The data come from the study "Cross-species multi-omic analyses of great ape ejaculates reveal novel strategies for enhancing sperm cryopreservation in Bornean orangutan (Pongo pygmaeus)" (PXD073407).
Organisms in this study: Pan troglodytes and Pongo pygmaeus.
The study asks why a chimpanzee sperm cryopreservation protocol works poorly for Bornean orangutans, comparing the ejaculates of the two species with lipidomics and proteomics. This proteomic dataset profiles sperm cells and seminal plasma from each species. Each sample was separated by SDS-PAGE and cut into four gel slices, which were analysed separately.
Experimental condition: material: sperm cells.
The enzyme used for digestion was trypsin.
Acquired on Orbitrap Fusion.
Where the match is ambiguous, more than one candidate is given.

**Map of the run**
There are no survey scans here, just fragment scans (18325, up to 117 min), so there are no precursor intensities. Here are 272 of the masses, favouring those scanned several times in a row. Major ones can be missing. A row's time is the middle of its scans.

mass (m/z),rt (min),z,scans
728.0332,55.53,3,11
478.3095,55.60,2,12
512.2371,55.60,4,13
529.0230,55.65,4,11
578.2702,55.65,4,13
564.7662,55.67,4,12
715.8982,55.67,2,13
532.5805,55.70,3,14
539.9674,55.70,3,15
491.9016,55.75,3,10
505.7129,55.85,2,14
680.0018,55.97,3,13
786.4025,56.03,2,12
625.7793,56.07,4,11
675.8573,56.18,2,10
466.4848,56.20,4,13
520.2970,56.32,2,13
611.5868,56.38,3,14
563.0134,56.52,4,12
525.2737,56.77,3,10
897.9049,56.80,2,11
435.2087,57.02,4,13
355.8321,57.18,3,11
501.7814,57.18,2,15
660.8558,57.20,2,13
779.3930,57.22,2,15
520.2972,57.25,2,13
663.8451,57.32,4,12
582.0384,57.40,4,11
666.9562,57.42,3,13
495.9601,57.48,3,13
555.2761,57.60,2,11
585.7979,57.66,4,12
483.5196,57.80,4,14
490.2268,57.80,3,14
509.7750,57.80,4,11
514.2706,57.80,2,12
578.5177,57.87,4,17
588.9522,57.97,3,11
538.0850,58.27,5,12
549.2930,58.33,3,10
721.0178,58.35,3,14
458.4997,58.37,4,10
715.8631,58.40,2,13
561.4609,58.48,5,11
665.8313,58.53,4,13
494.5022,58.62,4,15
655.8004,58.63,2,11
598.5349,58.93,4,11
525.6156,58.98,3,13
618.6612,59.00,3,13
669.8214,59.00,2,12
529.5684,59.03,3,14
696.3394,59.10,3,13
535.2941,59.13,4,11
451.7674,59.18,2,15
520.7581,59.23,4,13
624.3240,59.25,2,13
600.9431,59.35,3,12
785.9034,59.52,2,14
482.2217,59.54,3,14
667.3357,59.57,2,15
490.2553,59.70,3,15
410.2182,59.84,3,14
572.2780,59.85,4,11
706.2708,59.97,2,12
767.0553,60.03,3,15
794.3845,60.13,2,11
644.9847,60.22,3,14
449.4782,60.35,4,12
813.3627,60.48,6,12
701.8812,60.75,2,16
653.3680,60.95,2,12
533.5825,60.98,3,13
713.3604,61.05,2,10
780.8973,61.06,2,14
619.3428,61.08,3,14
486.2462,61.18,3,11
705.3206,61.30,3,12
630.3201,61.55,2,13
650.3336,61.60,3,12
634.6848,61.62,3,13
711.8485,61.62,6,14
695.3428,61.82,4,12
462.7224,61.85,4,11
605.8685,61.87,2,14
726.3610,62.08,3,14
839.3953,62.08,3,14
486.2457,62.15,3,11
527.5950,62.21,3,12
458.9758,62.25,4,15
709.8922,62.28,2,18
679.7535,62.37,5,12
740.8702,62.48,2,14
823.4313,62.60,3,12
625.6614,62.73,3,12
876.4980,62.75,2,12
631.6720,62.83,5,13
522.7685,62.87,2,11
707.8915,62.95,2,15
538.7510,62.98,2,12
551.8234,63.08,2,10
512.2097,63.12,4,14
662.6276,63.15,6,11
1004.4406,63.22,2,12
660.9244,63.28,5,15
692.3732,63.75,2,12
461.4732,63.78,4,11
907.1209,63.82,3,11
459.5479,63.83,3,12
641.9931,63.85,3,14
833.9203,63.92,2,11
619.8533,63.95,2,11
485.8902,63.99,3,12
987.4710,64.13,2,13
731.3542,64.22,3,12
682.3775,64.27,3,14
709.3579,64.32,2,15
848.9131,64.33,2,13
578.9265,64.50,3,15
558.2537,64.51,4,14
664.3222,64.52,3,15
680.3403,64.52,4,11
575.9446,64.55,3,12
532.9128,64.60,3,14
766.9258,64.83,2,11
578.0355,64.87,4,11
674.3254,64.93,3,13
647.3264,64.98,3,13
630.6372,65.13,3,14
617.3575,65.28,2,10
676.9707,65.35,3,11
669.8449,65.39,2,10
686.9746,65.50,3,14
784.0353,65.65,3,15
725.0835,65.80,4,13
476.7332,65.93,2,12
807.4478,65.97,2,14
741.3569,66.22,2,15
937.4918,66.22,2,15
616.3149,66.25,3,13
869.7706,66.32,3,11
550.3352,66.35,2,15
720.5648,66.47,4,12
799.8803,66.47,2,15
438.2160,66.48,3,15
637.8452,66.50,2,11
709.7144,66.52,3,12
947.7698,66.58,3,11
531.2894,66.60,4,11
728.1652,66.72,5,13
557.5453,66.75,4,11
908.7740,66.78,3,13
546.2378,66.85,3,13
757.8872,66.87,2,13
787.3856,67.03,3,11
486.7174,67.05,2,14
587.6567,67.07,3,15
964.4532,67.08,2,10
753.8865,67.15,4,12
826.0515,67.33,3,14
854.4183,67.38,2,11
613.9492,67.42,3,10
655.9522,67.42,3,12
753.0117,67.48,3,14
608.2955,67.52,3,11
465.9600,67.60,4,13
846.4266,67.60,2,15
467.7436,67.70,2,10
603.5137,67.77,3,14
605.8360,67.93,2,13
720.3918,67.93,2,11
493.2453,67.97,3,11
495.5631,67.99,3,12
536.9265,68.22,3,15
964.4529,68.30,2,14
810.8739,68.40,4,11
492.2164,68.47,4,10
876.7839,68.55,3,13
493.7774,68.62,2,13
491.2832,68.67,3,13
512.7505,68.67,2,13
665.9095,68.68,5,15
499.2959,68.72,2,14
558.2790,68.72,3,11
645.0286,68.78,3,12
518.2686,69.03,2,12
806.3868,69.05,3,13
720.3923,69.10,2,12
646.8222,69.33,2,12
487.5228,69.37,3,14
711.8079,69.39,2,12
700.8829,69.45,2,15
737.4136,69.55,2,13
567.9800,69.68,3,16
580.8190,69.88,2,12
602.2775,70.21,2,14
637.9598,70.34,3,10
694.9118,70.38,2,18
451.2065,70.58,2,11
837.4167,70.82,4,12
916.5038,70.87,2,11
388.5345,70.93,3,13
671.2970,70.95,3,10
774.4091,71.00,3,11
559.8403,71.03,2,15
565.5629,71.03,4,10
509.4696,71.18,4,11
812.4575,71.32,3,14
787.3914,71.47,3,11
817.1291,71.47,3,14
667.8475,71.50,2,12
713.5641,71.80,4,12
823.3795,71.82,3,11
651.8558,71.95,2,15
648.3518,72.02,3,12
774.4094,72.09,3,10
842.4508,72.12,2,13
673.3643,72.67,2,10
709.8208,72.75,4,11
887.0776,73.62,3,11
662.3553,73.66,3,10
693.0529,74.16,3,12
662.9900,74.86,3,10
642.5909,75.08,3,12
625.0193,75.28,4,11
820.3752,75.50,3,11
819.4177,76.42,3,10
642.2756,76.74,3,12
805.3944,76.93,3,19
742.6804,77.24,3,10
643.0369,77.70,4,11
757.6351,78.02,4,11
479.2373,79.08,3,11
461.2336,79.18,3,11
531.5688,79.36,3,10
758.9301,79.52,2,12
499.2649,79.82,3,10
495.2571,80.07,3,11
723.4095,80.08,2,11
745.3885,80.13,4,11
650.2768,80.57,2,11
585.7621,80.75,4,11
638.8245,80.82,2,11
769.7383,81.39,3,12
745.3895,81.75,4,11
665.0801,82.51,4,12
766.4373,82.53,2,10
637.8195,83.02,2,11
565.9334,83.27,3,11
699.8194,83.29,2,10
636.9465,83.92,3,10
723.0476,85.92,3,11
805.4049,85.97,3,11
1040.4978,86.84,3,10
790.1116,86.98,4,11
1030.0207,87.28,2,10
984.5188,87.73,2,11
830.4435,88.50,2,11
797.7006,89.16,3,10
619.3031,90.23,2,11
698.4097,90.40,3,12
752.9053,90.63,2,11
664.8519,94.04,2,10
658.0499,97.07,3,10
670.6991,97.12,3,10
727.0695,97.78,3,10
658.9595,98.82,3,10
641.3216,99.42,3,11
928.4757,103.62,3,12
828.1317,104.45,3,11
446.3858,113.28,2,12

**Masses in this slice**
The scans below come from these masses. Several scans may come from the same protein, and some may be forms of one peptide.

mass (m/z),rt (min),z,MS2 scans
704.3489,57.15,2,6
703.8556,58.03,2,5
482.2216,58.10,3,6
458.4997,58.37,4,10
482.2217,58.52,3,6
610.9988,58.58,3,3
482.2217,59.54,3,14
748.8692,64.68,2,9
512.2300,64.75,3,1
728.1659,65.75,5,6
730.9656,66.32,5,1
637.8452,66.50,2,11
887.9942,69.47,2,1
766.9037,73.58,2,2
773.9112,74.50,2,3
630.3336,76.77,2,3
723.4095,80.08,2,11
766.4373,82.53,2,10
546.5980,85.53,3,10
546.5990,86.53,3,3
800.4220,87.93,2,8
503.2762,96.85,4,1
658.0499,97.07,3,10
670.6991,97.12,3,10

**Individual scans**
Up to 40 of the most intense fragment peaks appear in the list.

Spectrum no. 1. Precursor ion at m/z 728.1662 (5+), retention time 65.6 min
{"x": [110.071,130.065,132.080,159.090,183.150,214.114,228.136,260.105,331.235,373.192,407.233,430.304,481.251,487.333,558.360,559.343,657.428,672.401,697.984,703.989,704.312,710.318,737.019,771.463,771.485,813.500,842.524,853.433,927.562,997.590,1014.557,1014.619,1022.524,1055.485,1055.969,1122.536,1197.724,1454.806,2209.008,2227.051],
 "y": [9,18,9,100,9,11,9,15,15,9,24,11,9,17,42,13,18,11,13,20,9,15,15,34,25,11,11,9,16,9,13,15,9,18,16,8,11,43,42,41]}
Best candidate: LGVHPTSC[+57.0215]HGWIIGEHGDSSVPLWSGVNVAGVALK 0.90
From: L-lactate dehydrogenase (CK820_G0005636, A0A2J8P4T8)
Peak labels: 159.090: immonium W; 2209.008: b21-18; 558.360: y6; 2227.051: b21; 771.463: y8; 407.233: b4; 1055.485: b20-18^2; 657.428: y7; 487.333: y5; 927.562: y10; 331.235: y3; 430.304: y4; 228.136: VAG internal; 110.071: immonium H

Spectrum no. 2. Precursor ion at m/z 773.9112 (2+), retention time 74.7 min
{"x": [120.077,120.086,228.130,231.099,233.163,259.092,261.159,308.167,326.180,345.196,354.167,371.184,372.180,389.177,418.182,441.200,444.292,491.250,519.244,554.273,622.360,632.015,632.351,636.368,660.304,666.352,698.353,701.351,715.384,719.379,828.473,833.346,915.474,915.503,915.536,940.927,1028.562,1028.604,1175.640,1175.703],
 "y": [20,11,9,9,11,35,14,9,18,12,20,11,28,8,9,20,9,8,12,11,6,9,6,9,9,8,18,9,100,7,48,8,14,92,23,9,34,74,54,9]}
Best candidate: EELFLSIPC[+71.0371]VLGR 0.75
From: L-lactate dehydrogenase (CK820_G0005636, A0A2J8P4T8), if the peptide is right
Peak labels: 715.384: y6; 915.503: y8; 1028.604: y9; 1175.640: y10; 828.473: y7; 259.092: b2; 372.180: b3; 354.167: b3-18; 698.353: y6-17; 261.159: LF internal; 519.244: b4; 233.163: LF-28 internal; 444.292: y4; 231.099: a2; 636.368: y11-17^2; 701.351: b6-18; 491.250: a4

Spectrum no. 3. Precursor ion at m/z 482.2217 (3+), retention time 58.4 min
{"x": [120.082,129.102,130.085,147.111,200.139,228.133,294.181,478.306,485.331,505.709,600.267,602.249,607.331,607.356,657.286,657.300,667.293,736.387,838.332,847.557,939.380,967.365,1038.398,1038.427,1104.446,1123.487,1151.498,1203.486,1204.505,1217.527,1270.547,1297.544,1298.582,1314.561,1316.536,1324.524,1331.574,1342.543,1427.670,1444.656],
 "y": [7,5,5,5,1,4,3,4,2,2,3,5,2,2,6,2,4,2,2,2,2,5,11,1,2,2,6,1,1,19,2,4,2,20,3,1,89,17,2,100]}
Best candidate: INLNSEEEALFK with a calcium ion in place of two protons (+37.947 Da); the site is not settled 0.90
From: L-lactate dehydrogenase (CK820_G0005636, A0A2J8P4T8)
Peak labels: 1444.656: prec; 1331.574: y11; 1314.561: y11-17; 1217.527: y10; 1038.398: b9; 120.082: immonium F; 657.286: y11-18^2; 1151.498: b10; 967.365: b8; 147.111: y1; 129.102: y1-18; 130.085: y1-17; 228.133: b2; 478.306: y4; 600.267: y10-18^2; 294.181: y2; 838.332: b7; 1123.487: a10; 1298.582: b11; 1104.446: y9; 736.387: y6; 607.356: y5; 200.139: a2

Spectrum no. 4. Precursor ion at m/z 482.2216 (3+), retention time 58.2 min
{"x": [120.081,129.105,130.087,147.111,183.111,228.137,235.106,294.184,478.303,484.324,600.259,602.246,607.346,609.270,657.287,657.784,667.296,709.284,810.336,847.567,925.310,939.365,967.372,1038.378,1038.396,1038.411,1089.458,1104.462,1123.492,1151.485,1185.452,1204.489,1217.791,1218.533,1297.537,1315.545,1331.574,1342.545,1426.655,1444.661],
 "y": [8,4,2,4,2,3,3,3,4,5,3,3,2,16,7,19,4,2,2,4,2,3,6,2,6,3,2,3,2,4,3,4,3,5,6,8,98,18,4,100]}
Same precursor as scan 3 and at about the same time. A modification may sit on another residue here, which would move the fragments between the two sites. Recurring here: that scan's b9, b10, y1, y2, y4, y5, y9 and y11.
Best candidate: INLNSEEEALFK + a calcium ion in place of two protons (+37.947 Da) (site open) 0.90
From: L-lactate dehydrogenase (CK820_G0005636, A0A2J8P4T8)
Peak labels: 1444.661: prec; 1331.574: y11; 657.784: y11-17^2; 609.270: y10^2; 120.081: immonium F; 657.287: y11-18^2; 967.372: b8; 1151.485: b10; 478.303: y4; 147.111: y1; 1038.411: b9; 1104.462: y9; 600.259: y10-18^2; 294.184: y2; 228.137: b2; 607.346: y5; 130.087: y1-17; 1123.492: a10

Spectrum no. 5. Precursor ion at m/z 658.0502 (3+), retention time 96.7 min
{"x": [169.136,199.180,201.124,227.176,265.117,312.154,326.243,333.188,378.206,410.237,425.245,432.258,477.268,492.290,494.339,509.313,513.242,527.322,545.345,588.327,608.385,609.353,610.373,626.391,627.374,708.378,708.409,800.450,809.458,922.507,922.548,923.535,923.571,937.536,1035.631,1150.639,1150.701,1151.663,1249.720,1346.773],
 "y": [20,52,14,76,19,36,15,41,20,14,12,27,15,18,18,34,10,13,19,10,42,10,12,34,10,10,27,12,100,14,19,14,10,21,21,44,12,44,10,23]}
Best candidate: ILVVSNPVDILTYIVWK 0.99
From: L-lactate dehydrogenase (CK820_G0005636, A0A2J8P4T8)
Peak labels: 809.458: y6; 227.176: b2; 199.180: a2; 1150.639: y9; 608.385: b6-18; 333.188: y2; 312.154: PVD internal; 509.313: y8-18^2; 626.391: b6; 432.258: y3; 708.409: y5; 1346.773: y11; 1035.631: y8; 937.536: b9; 545.345: y4; 922.548: y7; 265.117: TY internal; 494.339: b5-18; 326.243: b3; 477.268: TYIV internal; 1249.720: y10; 609.353: b6-17

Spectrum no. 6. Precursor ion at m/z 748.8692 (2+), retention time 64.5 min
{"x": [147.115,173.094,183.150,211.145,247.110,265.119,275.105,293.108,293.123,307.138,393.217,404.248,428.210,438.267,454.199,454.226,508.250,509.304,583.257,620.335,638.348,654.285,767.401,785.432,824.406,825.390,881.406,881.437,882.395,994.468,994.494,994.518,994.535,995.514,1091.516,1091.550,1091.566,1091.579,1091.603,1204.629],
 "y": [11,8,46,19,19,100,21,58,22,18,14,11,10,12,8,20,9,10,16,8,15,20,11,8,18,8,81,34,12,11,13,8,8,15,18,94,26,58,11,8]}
Best candidate: EYLPIGGLAEFC[+57.0215]K 0.99
From: Aspartate aminotransferase (GOT2, H2QB89)
Peak labels: 265.119: a2; 1091.550: y10; 881.406: y8; 293.108: b2; 275.105: b2-18; 654.285: y5; 824.406: y7; 307.138: y2; 583.257: y4; 994.494: y9; 438.267: PIGGL internal; 147.115: y1; 509.304: PIGGLA internal; 1204.629: y11

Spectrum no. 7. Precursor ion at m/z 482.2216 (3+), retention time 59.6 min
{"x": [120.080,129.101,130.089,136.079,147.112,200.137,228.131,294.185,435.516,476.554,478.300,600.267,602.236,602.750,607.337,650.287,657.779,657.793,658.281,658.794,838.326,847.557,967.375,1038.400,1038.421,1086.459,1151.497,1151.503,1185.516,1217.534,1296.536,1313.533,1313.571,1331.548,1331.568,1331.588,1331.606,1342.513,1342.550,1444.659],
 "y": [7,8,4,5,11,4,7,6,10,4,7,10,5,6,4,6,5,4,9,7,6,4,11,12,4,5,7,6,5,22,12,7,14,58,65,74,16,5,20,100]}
Same precursor as scan 4. The peaks in common include scan 4's b8, b9, b10, y1, y2, y4, y5 and y11.
Best candidate: INLNSEEEALFK and a calcium ion in place of two protons (+37.947 Da), position not fixed by the fragments 0.90
From: L-lactate dehydrogenase (CK820_G0005636, A0A2J8P4T8)
Peak labels: 1444.659: prec; 1331.588: y11; 1217.534: y10; 1313.571: y11-18; 1038.400: b9; 147.112: y1; 967.375: b8; 600.267: y10-18^2; 129.101: y1-18; 1151.497: b10; 228.131: b2; 478.300: y4; 120.080: immonium F; 838.326: b7; 294.185: y2; 1086.459: y9-18; 657.779: y11-17^2; 476.554: prec-17^3; 200.137: a2; 607.337: y5

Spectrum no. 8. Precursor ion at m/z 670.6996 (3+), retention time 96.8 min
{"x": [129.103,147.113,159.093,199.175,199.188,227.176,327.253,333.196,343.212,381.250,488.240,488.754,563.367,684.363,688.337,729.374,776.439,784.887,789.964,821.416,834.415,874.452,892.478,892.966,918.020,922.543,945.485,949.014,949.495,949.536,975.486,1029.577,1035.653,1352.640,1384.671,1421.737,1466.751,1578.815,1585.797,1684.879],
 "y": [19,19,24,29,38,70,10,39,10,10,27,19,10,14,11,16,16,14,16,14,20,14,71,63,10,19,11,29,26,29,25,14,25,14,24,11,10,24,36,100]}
Against scan 5, the neutral mass is about 37.95 Da heavier. The peaks in common include that scan's b2, y2 and y7. Shifted by that mass: that scan's b9 to 975.486.
Best candidate: ILVVSNPVDILTYIVWK + a calcium ion in place of two protons (+37.947 Da) (site open) 0.90
From: L-lactate dehydrogenase (CK820_G0005636, A0A2J8P4T8)
Peak labels: 1684.879: y14; 892.478: y15^2; 227.176: b2; 333.196: y2; 1585.797: y13; 949.014: y16^2; 975.486: b9; 159.093: immonium W; 834.415: y14-17^2; 922.543: y7; 129.103: y1-18; 147.113: y1; 684.363: y11-17^2; 784.887: y13-17^2

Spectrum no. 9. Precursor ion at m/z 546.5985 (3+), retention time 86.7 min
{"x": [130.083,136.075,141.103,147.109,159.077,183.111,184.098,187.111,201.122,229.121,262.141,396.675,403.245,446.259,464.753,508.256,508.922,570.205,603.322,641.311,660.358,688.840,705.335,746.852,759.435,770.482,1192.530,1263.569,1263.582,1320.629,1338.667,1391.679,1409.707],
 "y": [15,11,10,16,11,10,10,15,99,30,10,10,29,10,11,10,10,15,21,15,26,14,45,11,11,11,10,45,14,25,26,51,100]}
Best candidate: DLADELALVDVALDK + a calcium ion in place of two protons (+37.947 Da) (site open) 0.90
From: L-lactate dehydrogenase (CK820_G0005636, A0A2J8P4T8)
Peak labels: 1409.707: y13; 201.122: a2; 1391.679: y13-18; 705.335: y13^2; 229.121: b2; 660.358: y6; 1338.667: y12; 1320.629: y12-18; 1263.582: b12; 759.435: y7; 262.141: y2; 446.259: y4; 1192.530: b11

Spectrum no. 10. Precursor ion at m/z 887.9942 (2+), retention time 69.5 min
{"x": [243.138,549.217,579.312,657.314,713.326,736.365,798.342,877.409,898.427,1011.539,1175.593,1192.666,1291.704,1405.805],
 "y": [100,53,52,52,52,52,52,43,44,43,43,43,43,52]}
Best candidate: LEQLVNVTDNLLIYK 0.60
From: Tektin (TEKT1, H2QC16), if the peptide is right
Peak labels: 243.138: b2; 1192.666: y10; 1291.704: y11

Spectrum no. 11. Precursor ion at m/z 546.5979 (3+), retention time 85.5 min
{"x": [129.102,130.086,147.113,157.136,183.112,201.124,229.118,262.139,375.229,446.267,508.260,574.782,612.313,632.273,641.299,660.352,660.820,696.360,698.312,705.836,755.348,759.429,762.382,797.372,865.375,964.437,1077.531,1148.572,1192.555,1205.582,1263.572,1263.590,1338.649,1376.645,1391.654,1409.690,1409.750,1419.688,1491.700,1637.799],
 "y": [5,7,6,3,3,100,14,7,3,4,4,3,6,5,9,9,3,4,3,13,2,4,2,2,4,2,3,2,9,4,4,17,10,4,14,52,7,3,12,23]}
The same precursor as scan 9. A modification may sit on another residue here, which would move the fragments between the two sites. Shared peaks include scan 9's b2, b11, b12, y2, y4, y12 and y13.
Best candidate: DLADELALVDVALDK, carrying a calcium ion in place of two protons (+37.947 Da) at an undetermined site 0.90
From: L-lactate dehydrogenase (CK820_G0005636, A0A2J8P4T8)
Peak labels: 201.124: a2; 1409.690: y13; 1637.799: prec; 229.118: b2; 1391.654: y13-18; 1491.700: b14; 1338.649: y12; 1192.555: b11; 130.086: y1-17; 262.139: y2; 147.113: y1; 612.313: y11^2; 129.102: y1-18; 1263.572: b12; 508.260: y14^3; 446.267: y4; 1376.645: b13; 660.820: y12-18^2; 698.312: y6; 1077.531: y10-17; 375.229: y3; 797.372: y7

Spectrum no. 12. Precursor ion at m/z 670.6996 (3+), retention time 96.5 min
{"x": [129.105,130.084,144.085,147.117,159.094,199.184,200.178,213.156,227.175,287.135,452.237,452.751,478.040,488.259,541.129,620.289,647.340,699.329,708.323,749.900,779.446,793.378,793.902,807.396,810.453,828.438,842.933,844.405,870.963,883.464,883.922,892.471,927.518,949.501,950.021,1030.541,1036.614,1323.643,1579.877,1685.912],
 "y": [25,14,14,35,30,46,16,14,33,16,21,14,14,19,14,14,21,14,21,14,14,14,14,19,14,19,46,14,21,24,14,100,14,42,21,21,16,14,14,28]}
Best candidate: no confident match

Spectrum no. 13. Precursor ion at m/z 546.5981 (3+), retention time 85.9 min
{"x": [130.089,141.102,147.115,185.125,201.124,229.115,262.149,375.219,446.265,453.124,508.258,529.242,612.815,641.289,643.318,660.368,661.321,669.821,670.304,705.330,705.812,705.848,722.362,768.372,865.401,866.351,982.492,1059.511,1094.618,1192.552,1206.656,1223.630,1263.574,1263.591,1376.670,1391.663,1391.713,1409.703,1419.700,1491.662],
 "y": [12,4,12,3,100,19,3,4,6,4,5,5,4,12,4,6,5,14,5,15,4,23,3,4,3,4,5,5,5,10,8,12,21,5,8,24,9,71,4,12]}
Same precursor as scan 11 and at about the same time. A modification may sit on another residue here, which would move the fragments between the two sites. Recurring here: scan 11's b2, b11, b12, b13, y1, y3, y4 and y13.
Best candidate: DLADELALVDVALDK with a calcium ion in place of two protons (+37.947 Da) (unlocalised) 0.90
From: L-lactate dehydrogenase (CK820_G0005636, A0A2J8P4T8)
Peak labels: 201.124: a2; 1409.703: y13; 1391.663: y13-18; 1263.574: b12; 229.115: b2; 669.821: y12^2; 1223.630: y11; 1491.662: b14; 130.089: y1-17; 147.115: y1; 1192.552: b11; 1376.670: b13; 660.368: y6; 446.265: y4; 661.321: y12-17^2; 375.219: y3; 643.318: y6-17

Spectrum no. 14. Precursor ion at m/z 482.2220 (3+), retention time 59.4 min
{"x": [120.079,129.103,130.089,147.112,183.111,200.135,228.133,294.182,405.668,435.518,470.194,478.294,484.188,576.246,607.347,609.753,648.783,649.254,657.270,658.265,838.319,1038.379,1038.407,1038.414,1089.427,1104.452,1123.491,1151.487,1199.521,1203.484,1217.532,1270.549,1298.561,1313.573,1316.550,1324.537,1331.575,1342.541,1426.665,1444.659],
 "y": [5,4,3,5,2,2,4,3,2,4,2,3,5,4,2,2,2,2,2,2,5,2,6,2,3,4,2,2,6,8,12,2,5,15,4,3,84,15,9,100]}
The same precursor as scan 3. Shared peaks include that scan's b11, y1, y2, y4, y5, y9, y10 and y11.
Best candidate: INLNSEEEALFK, carrying a calcium ion in place of two protons (+37.947 Da) at an undetermined site 0.90
From: L-lactate dehydrogenase (CK820_G0005636, A0A2J8P4T8)
Peak labels: 1444.659: prec; 1331.575: y11; 1313.573: y11-18; 1217.532: y10; 1199.521: y10-18; 1038.407: b9; 120.079: immonium F; 838.319: b7; 1298.561: b11; 147.112: y1; 228.133: b2; 1104.452: y9; 129.103: y1-18; 130.089: y1-17; 294.182: y2; 478.294: y4; 607.347: y5; 1151.487: b10; 1123.491: a10

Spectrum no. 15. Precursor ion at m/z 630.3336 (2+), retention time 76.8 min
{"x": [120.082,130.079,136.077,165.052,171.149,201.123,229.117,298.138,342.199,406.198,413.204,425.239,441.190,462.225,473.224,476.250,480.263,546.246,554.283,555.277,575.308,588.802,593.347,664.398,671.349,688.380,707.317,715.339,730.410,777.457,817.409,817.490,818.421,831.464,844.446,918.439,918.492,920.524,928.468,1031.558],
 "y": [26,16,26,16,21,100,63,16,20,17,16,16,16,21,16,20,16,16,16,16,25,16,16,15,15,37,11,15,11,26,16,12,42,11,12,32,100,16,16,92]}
Best candidate: DILTELLEEGK 0.99
From: E3 ubiquitin-protein ligase TRIM69 (TRIM69, A0A6D2W409)
Peak labels: 918.492: y8; 201.123: a2; 1031.558: y9; 229.117: b2; 688.380: y6; 575.308: y5; 462.225: y4; 342.199: b3; 554.283: b5-18; 425.239: b4-18; 671.349: y6-17

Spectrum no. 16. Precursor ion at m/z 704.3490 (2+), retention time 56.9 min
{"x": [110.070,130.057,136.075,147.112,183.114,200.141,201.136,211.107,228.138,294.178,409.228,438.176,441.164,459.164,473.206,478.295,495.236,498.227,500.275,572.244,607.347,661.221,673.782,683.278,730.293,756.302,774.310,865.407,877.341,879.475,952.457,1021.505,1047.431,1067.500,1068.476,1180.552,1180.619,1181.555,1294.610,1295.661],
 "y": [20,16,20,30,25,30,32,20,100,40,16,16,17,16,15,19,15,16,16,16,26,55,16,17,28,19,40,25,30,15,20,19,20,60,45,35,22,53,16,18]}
Against scan 4, the neutral mass is about 36.96 Da lighter. Recurring here: that scan's b2, y1, y2, y4 and y5. Shifted by that mass: scan 4's y9 to 1067.500, y11 to 1294.610.
Best candidate: INLN[+0.9840]SEEEALFK 0.99
From: L-lactate dehydrogenase (CK820_G0005636, A0A2J8P4T8)
Peak labels: 228.138: b2; 1067.500: y9; 294.178: y2; 1180.552: y10; 147.112: y1; 200.141: a2; 607.347: y5; 952.457: y8; 211.107: b2-17; 478.295: y4; 1294.610: y11

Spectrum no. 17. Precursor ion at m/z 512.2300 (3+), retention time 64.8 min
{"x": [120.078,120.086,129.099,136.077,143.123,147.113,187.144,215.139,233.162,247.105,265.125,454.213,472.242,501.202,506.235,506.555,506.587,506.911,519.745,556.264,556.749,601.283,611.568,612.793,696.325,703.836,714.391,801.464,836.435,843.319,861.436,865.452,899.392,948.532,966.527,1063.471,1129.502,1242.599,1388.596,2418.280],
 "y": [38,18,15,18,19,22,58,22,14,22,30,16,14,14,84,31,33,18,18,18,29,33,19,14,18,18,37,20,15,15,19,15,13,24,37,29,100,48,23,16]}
Best candidate: no reliable match

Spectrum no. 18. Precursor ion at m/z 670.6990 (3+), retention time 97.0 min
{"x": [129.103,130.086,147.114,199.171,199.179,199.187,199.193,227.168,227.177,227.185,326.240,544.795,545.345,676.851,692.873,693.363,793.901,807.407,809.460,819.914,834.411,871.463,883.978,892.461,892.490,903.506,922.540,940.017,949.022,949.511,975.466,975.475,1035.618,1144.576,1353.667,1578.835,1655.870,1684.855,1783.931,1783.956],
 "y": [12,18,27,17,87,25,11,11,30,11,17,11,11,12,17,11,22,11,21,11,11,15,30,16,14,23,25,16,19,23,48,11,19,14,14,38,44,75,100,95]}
Same precursor as scan 8 and at about the same time. The peaks in common include scan 8's b2, b9, y1, y7, y14, y15^2 and y16^2.
Best candidate: ILVVSNPVDILTYIVWK, carrying a calcium ion in place of two protons (+37.947 Da) at an undetermined site 0.90
From: L-lactate dehydrogenase (CK820_G0005636, A0A2J8P4T8)
Peak labels: 1783.931: y15; 199.179: a2; 1684.855: y14; 1578.835: b14; 227.177: b2; 147.114: y1; 922.540: y7; 809.460: y6; 949.022: y16^2; 1035.618: y8; 130.086: y1-17; 326.240: b3; 692.873: y11^2; 892.461: y15^2; 940.017: y16-18^2; 129.103: y1-18; 545.345: y4; 834.411: y14-17^2; 975.475: b9

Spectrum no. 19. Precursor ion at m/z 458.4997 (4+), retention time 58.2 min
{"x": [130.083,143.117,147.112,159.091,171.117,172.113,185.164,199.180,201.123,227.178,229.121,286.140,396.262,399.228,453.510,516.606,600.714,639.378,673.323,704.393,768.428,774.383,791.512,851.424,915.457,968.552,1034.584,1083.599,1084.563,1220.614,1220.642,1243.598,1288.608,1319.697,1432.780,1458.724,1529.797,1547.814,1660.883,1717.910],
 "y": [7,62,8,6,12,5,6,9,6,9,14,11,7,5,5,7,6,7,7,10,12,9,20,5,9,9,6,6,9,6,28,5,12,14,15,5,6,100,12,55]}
Best candidate: IGIDLVHDTVEHELIK 0.99
From: Tektin (TEKT1, H2QC16)
Peak labels: 1547.814: y13; 143.117: a2; 1717.910: y15; 1432.780: y12; 229.121: ID internal; 1319.697: y11; 1660.883: y14; 768.428: y6; 286.140: GID internal; 968.552: y8; 199.180: LI-28 internal; 227.178: LI internal; 147.112: y1; 639.378: y5; 516.606: y13^3; 1220.614: y10; 1529.797: y13-18; 201.123: TV internal; 399.228: b4; 1458.724: b13

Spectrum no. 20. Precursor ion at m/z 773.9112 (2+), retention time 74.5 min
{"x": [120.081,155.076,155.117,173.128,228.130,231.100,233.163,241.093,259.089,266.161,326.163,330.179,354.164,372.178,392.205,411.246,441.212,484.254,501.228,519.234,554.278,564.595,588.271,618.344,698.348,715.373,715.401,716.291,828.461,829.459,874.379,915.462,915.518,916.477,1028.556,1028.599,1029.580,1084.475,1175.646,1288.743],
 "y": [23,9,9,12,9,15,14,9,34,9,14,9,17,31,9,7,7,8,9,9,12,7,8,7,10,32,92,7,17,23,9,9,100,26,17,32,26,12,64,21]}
Best candidate: EELFLSIPC[+57.0215]VLGR[+14.0157] 0.85
From: L-lactate dehydrogenase (CK820_G0005636, A0A2J8P4T8)
Peak labels: 915.518: y8; 715.401: y6; 1175.646: y10; 259.089: b2; 1028.599: y9; 372.178: b3; 120.081: immonium F; 1288.743: y11; 828.461: y7; 354.164: b3-18; 231.100: a2; 501.228: b4-18; 618.344: y5

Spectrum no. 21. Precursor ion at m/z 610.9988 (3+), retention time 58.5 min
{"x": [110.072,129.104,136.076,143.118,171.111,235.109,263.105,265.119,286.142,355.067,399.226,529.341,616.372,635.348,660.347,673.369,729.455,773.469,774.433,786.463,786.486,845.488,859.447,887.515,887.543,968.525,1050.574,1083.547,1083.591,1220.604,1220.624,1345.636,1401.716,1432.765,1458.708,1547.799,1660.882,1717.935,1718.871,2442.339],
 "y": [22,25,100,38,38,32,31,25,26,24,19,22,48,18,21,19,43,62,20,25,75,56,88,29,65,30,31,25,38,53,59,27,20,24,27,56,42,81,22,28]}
The same neutral mass as scan 19, in a different charge state and at about the same time. Recurring here: that scan's b4, b13, y10, y12, y13, y14 and y15.
Best candidate: IGIDLVHDTVEHELIK 0.99
From: Tektin (TEKT1, H2QC16)
Peak labels: 859.447: y15^2; 1717.935: y15; 1220.624: y10; 1547.799: y13; 1660.882: y14; 171.111: b2; 143.118: a2; 968.525: y8; 1458.708: b13; 1083.547: y9; 1432.765: y12; 110.072: immonium H; 660.347: y11^2; 399.226: b4

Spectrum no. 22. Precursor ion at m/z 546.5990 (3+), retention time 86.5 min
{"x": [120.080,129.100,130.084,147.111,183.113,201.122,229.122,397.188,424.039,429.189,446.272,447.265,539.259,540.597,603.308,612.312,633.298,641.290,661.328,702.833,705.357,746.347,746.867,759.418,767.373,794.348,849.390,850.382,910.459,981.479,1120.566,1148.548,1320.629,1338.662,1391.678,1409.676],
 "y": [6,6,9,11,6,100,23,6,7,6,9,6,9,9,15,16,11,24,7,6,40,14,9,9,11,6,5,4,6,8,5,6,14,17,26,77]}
Best candidate: no peptide assigned

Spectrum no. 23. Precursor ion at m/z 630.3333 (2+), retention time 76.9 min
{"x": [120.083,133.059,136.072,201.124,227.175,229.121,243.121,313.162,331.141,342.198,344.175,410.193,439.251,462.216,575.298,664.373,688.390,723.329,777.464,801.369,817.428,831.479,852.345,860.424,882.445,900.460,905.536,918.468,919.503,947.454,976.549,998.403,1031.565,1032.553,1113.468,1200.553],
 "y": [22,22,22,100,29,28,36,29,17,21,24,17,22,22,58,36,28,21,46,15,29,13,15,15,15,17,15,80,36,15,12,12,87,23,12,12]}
The same precursor as scan 15 and at about the same time. Shared peaks include that scan's b2, b3, y4, y5, y6 and y9.
Best candidate: DILTELLEEGK 0.99
From: E3 ubiquitin-protein ligase TRIM69 (TRIM69, A0A6D2W409)
Peak labels: 201.124: a2; 1031.565: y9; 918.468: y8; 575.298: y5; 227.175: IL internal; 817.428: y7; 229.121: b2; 688.390: y6; 462.216: y4; 342.198: b3; 900.460: y8-18

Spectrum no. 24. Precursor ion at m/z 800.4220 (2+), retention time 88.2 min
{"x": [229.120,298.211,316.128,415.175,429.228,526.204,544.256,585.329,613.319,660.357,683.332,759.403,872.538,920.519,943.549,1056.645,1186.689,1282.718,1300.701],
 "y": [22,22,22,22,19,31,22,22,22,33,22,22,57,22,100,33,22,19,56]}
Relative to scan 11, the neutral mass is about 37.94 Da lighter. The peaks in common include that scan's b2. Shifted by that mass: that scan's y6 to 660.357, y12 to 1300.701.
Best candidate: DLADELALVDVALDK 0.90
From: L-lactate dehydrogenase (CK820_G0005636, A0A2J8P4T8)
Peak labels: 943.549: y9; 1300.701: y12; 660.357: y6; 1056.645: y10; 526.204: b5-18; 415.175: b4; 229.120: b2; 298.211: LAL internal; 429.228: y4-17

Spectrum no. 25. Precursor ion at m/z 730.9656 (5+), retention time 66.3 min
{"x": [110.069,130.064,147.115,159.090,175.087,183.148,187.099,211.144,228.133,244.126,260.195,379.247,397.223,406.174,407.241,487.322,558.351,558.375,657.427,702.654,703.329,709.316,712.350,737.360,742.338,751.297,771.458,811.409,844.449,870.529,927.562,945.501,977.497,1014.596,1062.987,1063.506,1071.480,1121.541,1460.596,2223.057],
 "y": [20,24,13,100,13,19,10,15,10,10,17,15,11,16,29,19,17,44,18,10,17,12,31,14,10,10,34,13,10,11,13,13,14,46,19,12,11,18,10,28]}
Best candidate: LGVHPTSC[+71.0371]HGWIIGEHGDSSVPLWSGVNVAGVALK 0.30
From: L-lactate dehydrogenase (CK820_G0005636, A0A2J8P4T8), if the peptide is right
Peak labels: 159.090: immonium W; 1014.596: y11; 771.458: y8; 407.241: b4; 2223.057: b21-18; 110.069: immonium H; 487.322: y5; 183.148: PL-28 internal; 657.427: y7; 260.195: y2; 558.351: y6; 379.247: a4; 211.144: PL internal; 927.562: y10; 147.115: y1; 870.529: y9; 1071.480: b20^2; 397.223: PLW internal; 228.133: VAG internal; 244.126: SGV internal

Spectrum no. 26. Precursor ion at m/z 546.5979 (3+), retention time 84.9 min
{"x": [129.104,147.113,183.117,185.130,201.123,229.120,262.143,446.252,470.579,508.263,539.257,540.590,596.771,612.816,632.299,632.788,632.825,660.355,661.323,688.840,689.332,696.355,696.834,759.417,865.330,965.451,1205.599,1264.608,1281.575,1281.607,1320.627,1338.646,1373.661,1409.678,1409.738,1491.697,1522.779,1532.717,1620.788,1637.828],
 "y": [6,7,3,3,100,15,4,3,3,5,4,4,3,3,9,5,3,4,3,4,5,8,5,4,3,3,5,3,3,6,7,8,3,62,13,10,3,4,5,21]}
The same precursor as scan 11. A modification may sit on another residue here, which would move the fragments between the two sites. Recurring here: that scan's b2, b14, y1, y2, y12, y13 and y14^3.
Best candidate: DLADELALVDVALDK plus a calcium ion in place of two protons (+37.947 Da), site not determined 0.90
From: L-lactate dehydrogenase (CK820_G0005636, A0A2J8P4T8)
Peak labels: 201.123: a2; 1409.678: y13; 229.120: b2; 1491.697: b14; 1338.646: y12; 147.113: y1; 1320.627: y12-18; 129.104: y1-18; 508.263: y14^3; 696.834: y13-17^2; 660.355: y6; 540.590: prec-18^3; 262.143: y2; 759.417: y7; 1522.779: y14; 185.130: LA internal; 446.252: y4; 661.323: y12-17^2

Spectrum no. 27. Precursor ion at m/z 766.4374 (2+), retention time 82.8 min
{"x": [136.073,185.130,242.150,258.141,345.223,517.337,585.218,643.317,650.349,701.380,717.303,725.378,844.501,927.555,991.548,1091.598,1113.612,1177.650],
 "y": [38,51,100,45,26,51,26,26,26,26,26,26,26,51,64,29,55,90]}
Best candidate: AIGLSVM[+15.9949]DLVGSILK 0.90
From: L-lactate dehydrogenase (CK820_G0005636, A0A2J8P4T8)
Peak labels: 242.150: b3; 1177.650: y11; 991.548: y9; 185.130: b2; 517.337: y5; 927.555: y9-64; 844.501: y8

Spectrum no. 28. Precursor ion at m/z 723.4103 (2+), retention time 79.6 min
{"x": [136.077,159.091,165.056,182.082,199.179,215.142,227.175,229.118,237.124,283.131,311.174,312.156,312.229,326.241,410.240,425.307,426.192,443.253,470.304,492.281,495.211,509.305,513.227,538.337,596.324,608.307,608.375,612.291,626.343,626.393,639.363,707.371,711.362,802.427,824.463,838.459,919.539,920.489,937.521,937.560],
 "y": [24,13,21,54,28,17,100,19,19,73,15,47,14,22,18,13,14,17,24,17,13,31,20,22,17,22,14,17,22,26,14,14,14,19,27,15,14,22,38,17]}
Against scan 5, this peptide measures about 526.32 Da lighter. The peaks in common include scan 5's b2, b3, b6 and b9. Moved by the same mass: scan 5's y5 to 182.082 (y1 here), y6 to 283.131 (y2 here), y8 to 509.305 (y4 here).
Best candidate: ILVVSNPVDILTY 0.95
From: L-lactate dehydrogenase (CK820_G0005636, A0A2J8P4T8)
Peak labels: 227.175: b2; 283.131: y2; 182.082: y1; 312.156: PVD internal; 937.521: b9; 509.305: y4; 199.179: a2; 626.393: b6; 136.077: immonium Y; 326.241: b3; 802.427: y7-18; 229.118: DI internal; 443.253: DILT internal; 311.174: NPV internal; 919.539: b9-18; 608.375: b6-18; 312.229: LVV internal; 425.307: b4

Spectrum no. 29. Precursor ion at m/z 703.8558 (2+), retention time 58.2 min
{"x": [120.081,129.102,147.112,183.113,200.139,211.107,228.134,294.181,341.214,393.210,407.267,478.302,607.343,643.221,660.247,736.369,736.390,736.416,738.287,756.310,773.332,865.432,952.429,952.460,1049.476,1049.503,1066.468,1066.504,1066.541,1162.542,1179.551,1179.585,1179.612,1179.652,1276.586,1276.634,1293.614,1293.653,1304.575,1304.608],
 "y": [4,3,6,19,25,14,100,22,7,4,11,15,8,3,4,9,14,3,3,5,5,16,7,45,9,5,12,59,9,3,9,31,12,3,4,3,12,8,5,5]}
Compared with scan 16, the neutral mass is about 0.99 Da lighter. The peaks in common include scan 16's b2, y1, y2, y4, y5 and y8. Shifted by that mass: that scan's y9 to 1066.504, y10 to 1179.585, y11 to 1293.614.
Best candidate: INLNSEEEALFK 0.99
From: L-lactate dehydrogenase (CK820_G0005636, A0A2J8P4T8)
Peak labels: 228.134: b2; 1066.504: y9; 952.460: y8; 1179.585: y10; 200.139: a2; 294.181: y2; 865.432: y7; 478.302: y4; 211.107: b2-17; 736.390: y6; 1293.614: y11; 407.267: y3; 1049.476: y9-17; 607.343: y5; 341.214: b3; 147.112: y1; 120.081: immonium F; 129.102: y1-18

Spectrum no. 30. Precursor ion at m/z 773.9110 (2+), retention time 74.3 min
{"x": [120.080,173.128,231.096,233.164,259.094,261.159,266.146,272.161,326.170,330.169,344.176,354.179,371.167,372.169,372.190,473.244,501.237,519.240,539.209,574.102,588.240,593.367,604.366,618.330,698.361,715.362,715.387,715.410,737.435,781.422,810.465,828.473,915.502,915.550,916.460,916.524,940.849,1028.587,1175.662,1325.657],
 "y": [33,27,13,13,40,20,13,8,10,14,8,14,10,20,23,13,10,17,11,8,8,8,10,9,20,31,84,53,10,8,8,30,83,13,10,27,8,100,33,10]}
Same precursor as scan 20 and at about the same time. The peaks in common include that scan's b2, b3, y5, y6, y7, y8, y9 and y10.
Best candidate: EELFLSIPC[+57.0215]VLGR[+14.0157] 0.85
From: L-lactate dehydrogenase (CK820_G0005636, A0A2J8P4T8)
Peak labels: 1028.587: y9; 715.387: y6; 915.502: y8; 259.094: b2; 1175.662: y10; 120.080: immonium F; 828.473: y7; 261.159: LF internal; 698.361: y6-17; 372.169: b3; 519.240: b4; 231.096: a2; 233.164: LF-28 internal; 501.237: b4-18; 618.330: y5; 344.176: a3

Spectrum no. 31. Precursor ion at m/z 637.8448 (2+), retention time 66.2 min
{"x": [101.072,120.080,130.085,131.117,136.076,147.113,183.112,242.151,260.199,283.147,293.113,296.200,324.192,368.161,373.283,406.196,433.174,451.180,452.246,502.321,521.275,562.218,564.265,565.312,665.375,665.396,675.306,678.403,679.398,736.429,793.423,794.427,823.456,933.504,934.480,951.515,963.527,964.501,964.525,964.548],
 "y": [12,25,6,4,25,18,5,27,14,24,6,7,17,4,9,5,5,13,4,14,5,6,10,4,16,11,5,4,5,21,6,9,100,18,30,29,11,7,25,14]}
Best candidate: [-17.0265]-QVIQSAYEIIK 0.99
From: L-lactate dehydrogenase (CK820_G0005636, A0A2J8P4T8)
Peak labels: 823.456: y7; 934.480: y8-17; 951.515: y8; 242.151: IQ internal; 136.076: immonium Y; 736.429: y6; 933.504: y8-18; 147.113: y1; 324.192: b3; 260.199: y2; 502.321: y4; 101.072: immonium Q; 665.396: y5; 373.283: y3; 296.200: a3; 293.113: YE internal; 130.085: y1-17; 406.196: YEI internal; 521.275: b5-18; 183.112: a2; 452.246: b4
Probably co-isolated: FYGLDLYGGLR [z=2] - 368.161: b3; 565.312: y5; 793.423: y7; 963.527: y9

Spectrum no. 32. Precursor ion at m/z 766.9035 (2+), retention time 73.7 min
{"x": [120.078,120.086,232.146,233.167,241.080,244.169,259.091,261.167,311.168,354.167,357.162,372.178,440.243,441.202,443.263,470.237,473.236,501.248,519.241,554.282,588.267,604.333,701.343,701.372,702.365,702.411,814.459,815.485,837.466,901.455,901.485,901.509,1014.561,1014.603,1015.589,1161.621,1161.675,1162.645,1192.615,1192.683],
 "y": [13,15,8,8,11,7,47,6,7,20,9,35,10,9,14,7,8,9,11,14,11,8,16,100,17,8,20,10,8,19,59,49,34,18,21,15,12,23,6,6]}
Compared with scan 30, this peptide measures about 14.01 Da lighter. The peaks in common include scan 30's b2, b3 and b4. Moved by the same mass: scan 30's y6 to 701.372, y7 to 814.459, y8 to 901.485, y9 to 1014.561, y10 to 1161.621.
Best candidate: EELFLSIPC[+57.0215]VLGR 0.99
From: L-lactate dehydrogenase (CK820_G0005636, A0A2J8P4T8)
Peak labels: 701.372: y6; 901.485: y8; 259.091: b2; 372.178: b3; 1014.561: y9; 354.167: b3-18; 814.459: y7; 701.343: b6-18; 1161.621: y10; 120.078: immonium F; 241.080: b2-18; 519.241: b4; 470.237: IPC[+57.0215]V internal

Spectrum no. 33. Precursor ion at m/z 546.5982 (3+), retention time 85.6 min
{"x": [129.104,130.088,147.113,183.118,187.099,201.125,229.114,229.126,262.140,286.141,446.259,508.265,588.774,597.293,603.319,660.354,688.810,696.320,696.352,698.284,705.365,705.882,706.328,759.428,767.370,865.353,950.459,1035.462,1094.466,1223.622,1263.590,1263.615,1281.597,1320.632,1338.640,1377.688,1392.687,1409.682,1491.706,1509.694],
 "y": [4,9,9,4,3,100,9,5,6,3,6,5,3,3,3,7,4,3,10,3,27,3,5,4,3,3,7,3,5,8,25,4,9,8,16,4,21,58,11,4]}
The same precursor as scan 13 and at about the same time. The peaks in common include that scan's b2, b12, y1, y4, y6, y11 and y13.
Best candidate: DLADELALVDVALDK, carrying a calcium ion in place of two protons (+37.947 Da) at an undetermined site 0.90
From: L-lactate dehydrogenase (CK820_G0005636, A0A2J8P4T8)
Peak labels: 201.125: a2; 1409.682: y13; 1263.590: b12; 1338.640: y12; 1491.706: b14; 696.352: y13-18^2; 229.114: b2; 130.088: y1-17; 147.113: y1; 1320.632: y12-18; 1223.622: y11; 660.354: y6; 446.259: y4; 262.140: y2; 508.265: y14^3; 759.428: y7; 603.319: y11-18^2; 286.141: DVA internal

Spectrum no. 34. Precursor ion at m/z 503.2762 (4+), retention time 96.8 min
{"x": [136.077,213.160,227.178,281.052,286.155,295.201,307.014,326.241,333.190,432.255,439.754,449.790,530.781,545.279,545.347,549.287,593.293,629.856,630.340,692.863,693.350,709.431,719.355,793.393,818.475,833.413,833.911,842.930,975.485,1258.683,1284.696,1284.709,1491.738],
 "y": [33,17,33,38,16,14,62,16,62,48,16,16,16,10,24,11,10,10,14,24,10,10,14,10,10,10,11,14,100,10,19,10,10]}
The same neutral mass as scan 18, in a different charge state and at about the same time. Recurring here: that scan's b2, b3, b9, y4 and y11^2.
Best candidate: ILVVSNPVDILTYIVWK with a calcium ion in place of two protons (+37.947 Da); the site is not settled 0.90
From: L-lactate dehydrogenase (CK820_G0005636, A0A2J8P4T8)
Peak labels: 975.485: b9; 333.190: y2; 432.255: y3; 136.077: immonium Y; 227.178: b2; 545.347: y4; 692.863: y11^2; 1284.696: b12-18; 213.160: LV internal; 286.155: VW internal; 326.241: b3; 842.930: y14^2; 833.911: y14-18^2; 793.393: y13^2

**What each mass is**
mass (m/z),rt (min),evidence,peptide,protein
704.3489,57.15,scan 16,INLN[+0.9840]SEEEALFK,L-lactate dehydrogenase (A0A2J8P4T8)
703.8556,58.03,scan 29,INLNSEEEALFK,L-lactate dehydrogenase (A0A2J8P4T8)
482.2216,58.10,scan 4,INLNSEEEALFK + a calcium ion in place of two protons (+37.947 Da) (site open),L-lactate dehydrogenase (A0A2J8P4T8)
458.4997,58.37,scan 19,IGIDLVHDTVEHELIK,TEKT1
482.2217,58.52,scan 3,INLNSEEEALFK + a calcium ion in place of two protons (+37.947 Da) (site open),L-lactate dehydrogenase (A0A2J8P4T8)
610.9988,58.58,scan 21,IGIDLVHDTVEHELIK,TEKT1
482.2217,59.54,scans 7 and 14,"INLNSEEEALFK and a calcium ion in place of two protons (+37.947 Da), position not fixed by the fragments",L-lactate dehydrogenase (A0A2J8P4T8)
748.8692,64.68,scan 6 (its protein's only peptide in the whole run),EYLPIGGLAEFC[+57.0215]K,GOT2 (rests on one peptide)
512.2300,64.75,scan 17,unassigned,-
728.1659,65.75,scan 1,LGVHPTSC[+57.0215]HGWIIGEHGDSSVPLWSGVNVAGVALK,L-lactate dehydrogenase (A0A2J8P4T8)
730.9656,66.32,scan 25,LGVHPTSC[+71.0371]HGWIIGEHGDSSVPLWSGVNVAGVALK (only a guess),"L-lactate dehydrogenase (A0A2J8P4T8), if the peptide is right"
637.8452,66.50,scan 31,[-17.0265]-QVIQSAYEIIK,L-lactate dehydrogenase (A0A2J8P4T8)
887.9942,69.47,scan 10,LEQLVNVTDNLLIYK (uncertain),"TEKT1, if the peptide is right"
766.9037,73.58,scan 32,EELFLSIPC[+57.0215]VLGR,L-lactate dehydrogenase (A0A2J8P4T8)
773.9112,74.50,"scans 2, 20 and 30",EELFLSIPC[+57.0215]VLGR[+14.0157],L-lactate dehydrogenase (A0A2J8P4T8)
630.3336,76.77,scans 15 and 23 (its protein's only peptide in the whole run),DILTELLEEGK,TRIM69 (rests on one peptide)
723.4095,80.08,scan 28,ILVVSNPVDILTY,L-lactate dehydrogenase (A0A2J8P4T8)
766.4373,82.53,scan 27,AIGLSVM[+15.9949]DLVGSILK,L-lactate dehydrogenase (A0A2J8P4T8)
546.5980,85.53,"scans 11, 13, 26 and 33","DLADELALVDVALDK, carrying a calcium ion in place of two protons (+37.947 Da) at an undetermined site",L-lactate dehydrogenase (A0A2J8P4T8)
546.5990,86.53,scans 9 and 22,DLADELALVDVALDK + a calcium ion in place of two protons (+37.947 Da) (site open),L-lactate dehydrogenase (A0A2J8P4T8)
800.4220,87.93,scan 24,DLADELALVDVALDK,L-lactate dehydrogenase (A0A2J8P4T8)
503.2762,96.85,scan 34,"ILVVSNPVDILTYIVWK plus a calcium ion in place of two protons (+37.947 Da), site not determined",L-lactate dehydrogenase (A0A2J8P4T8)
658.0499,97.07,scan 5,ILVVSNPVDILTYIVWK,L-lactate dehydrogenase (A0A2J8P4T8)
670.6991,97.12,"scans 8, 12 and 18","ILVVSNPVDILTYIVWK, carrying a calcium ion in place of two protons (+37.947 Da) at an undetermined site",L-lactate dehydrogenase (A0A2J8P4T8)

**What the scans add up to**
- Scans 1, 3, 4, 5, 7, 8, 9, 11, 13, 14, 16, 18, 20, 24, 26, 27, 28, 29, 30, 31, 32, 33 and 34: 8 peptides of L-lactate dehydrogenase (CK820_G0005636, A0A2J8P4T8). These scans cover residues 43-57, 133-149, 178-212, 233-243, 251-265, 285-297 and 306-317 of its 332 residues. Scans 2 and 25 may belong here too.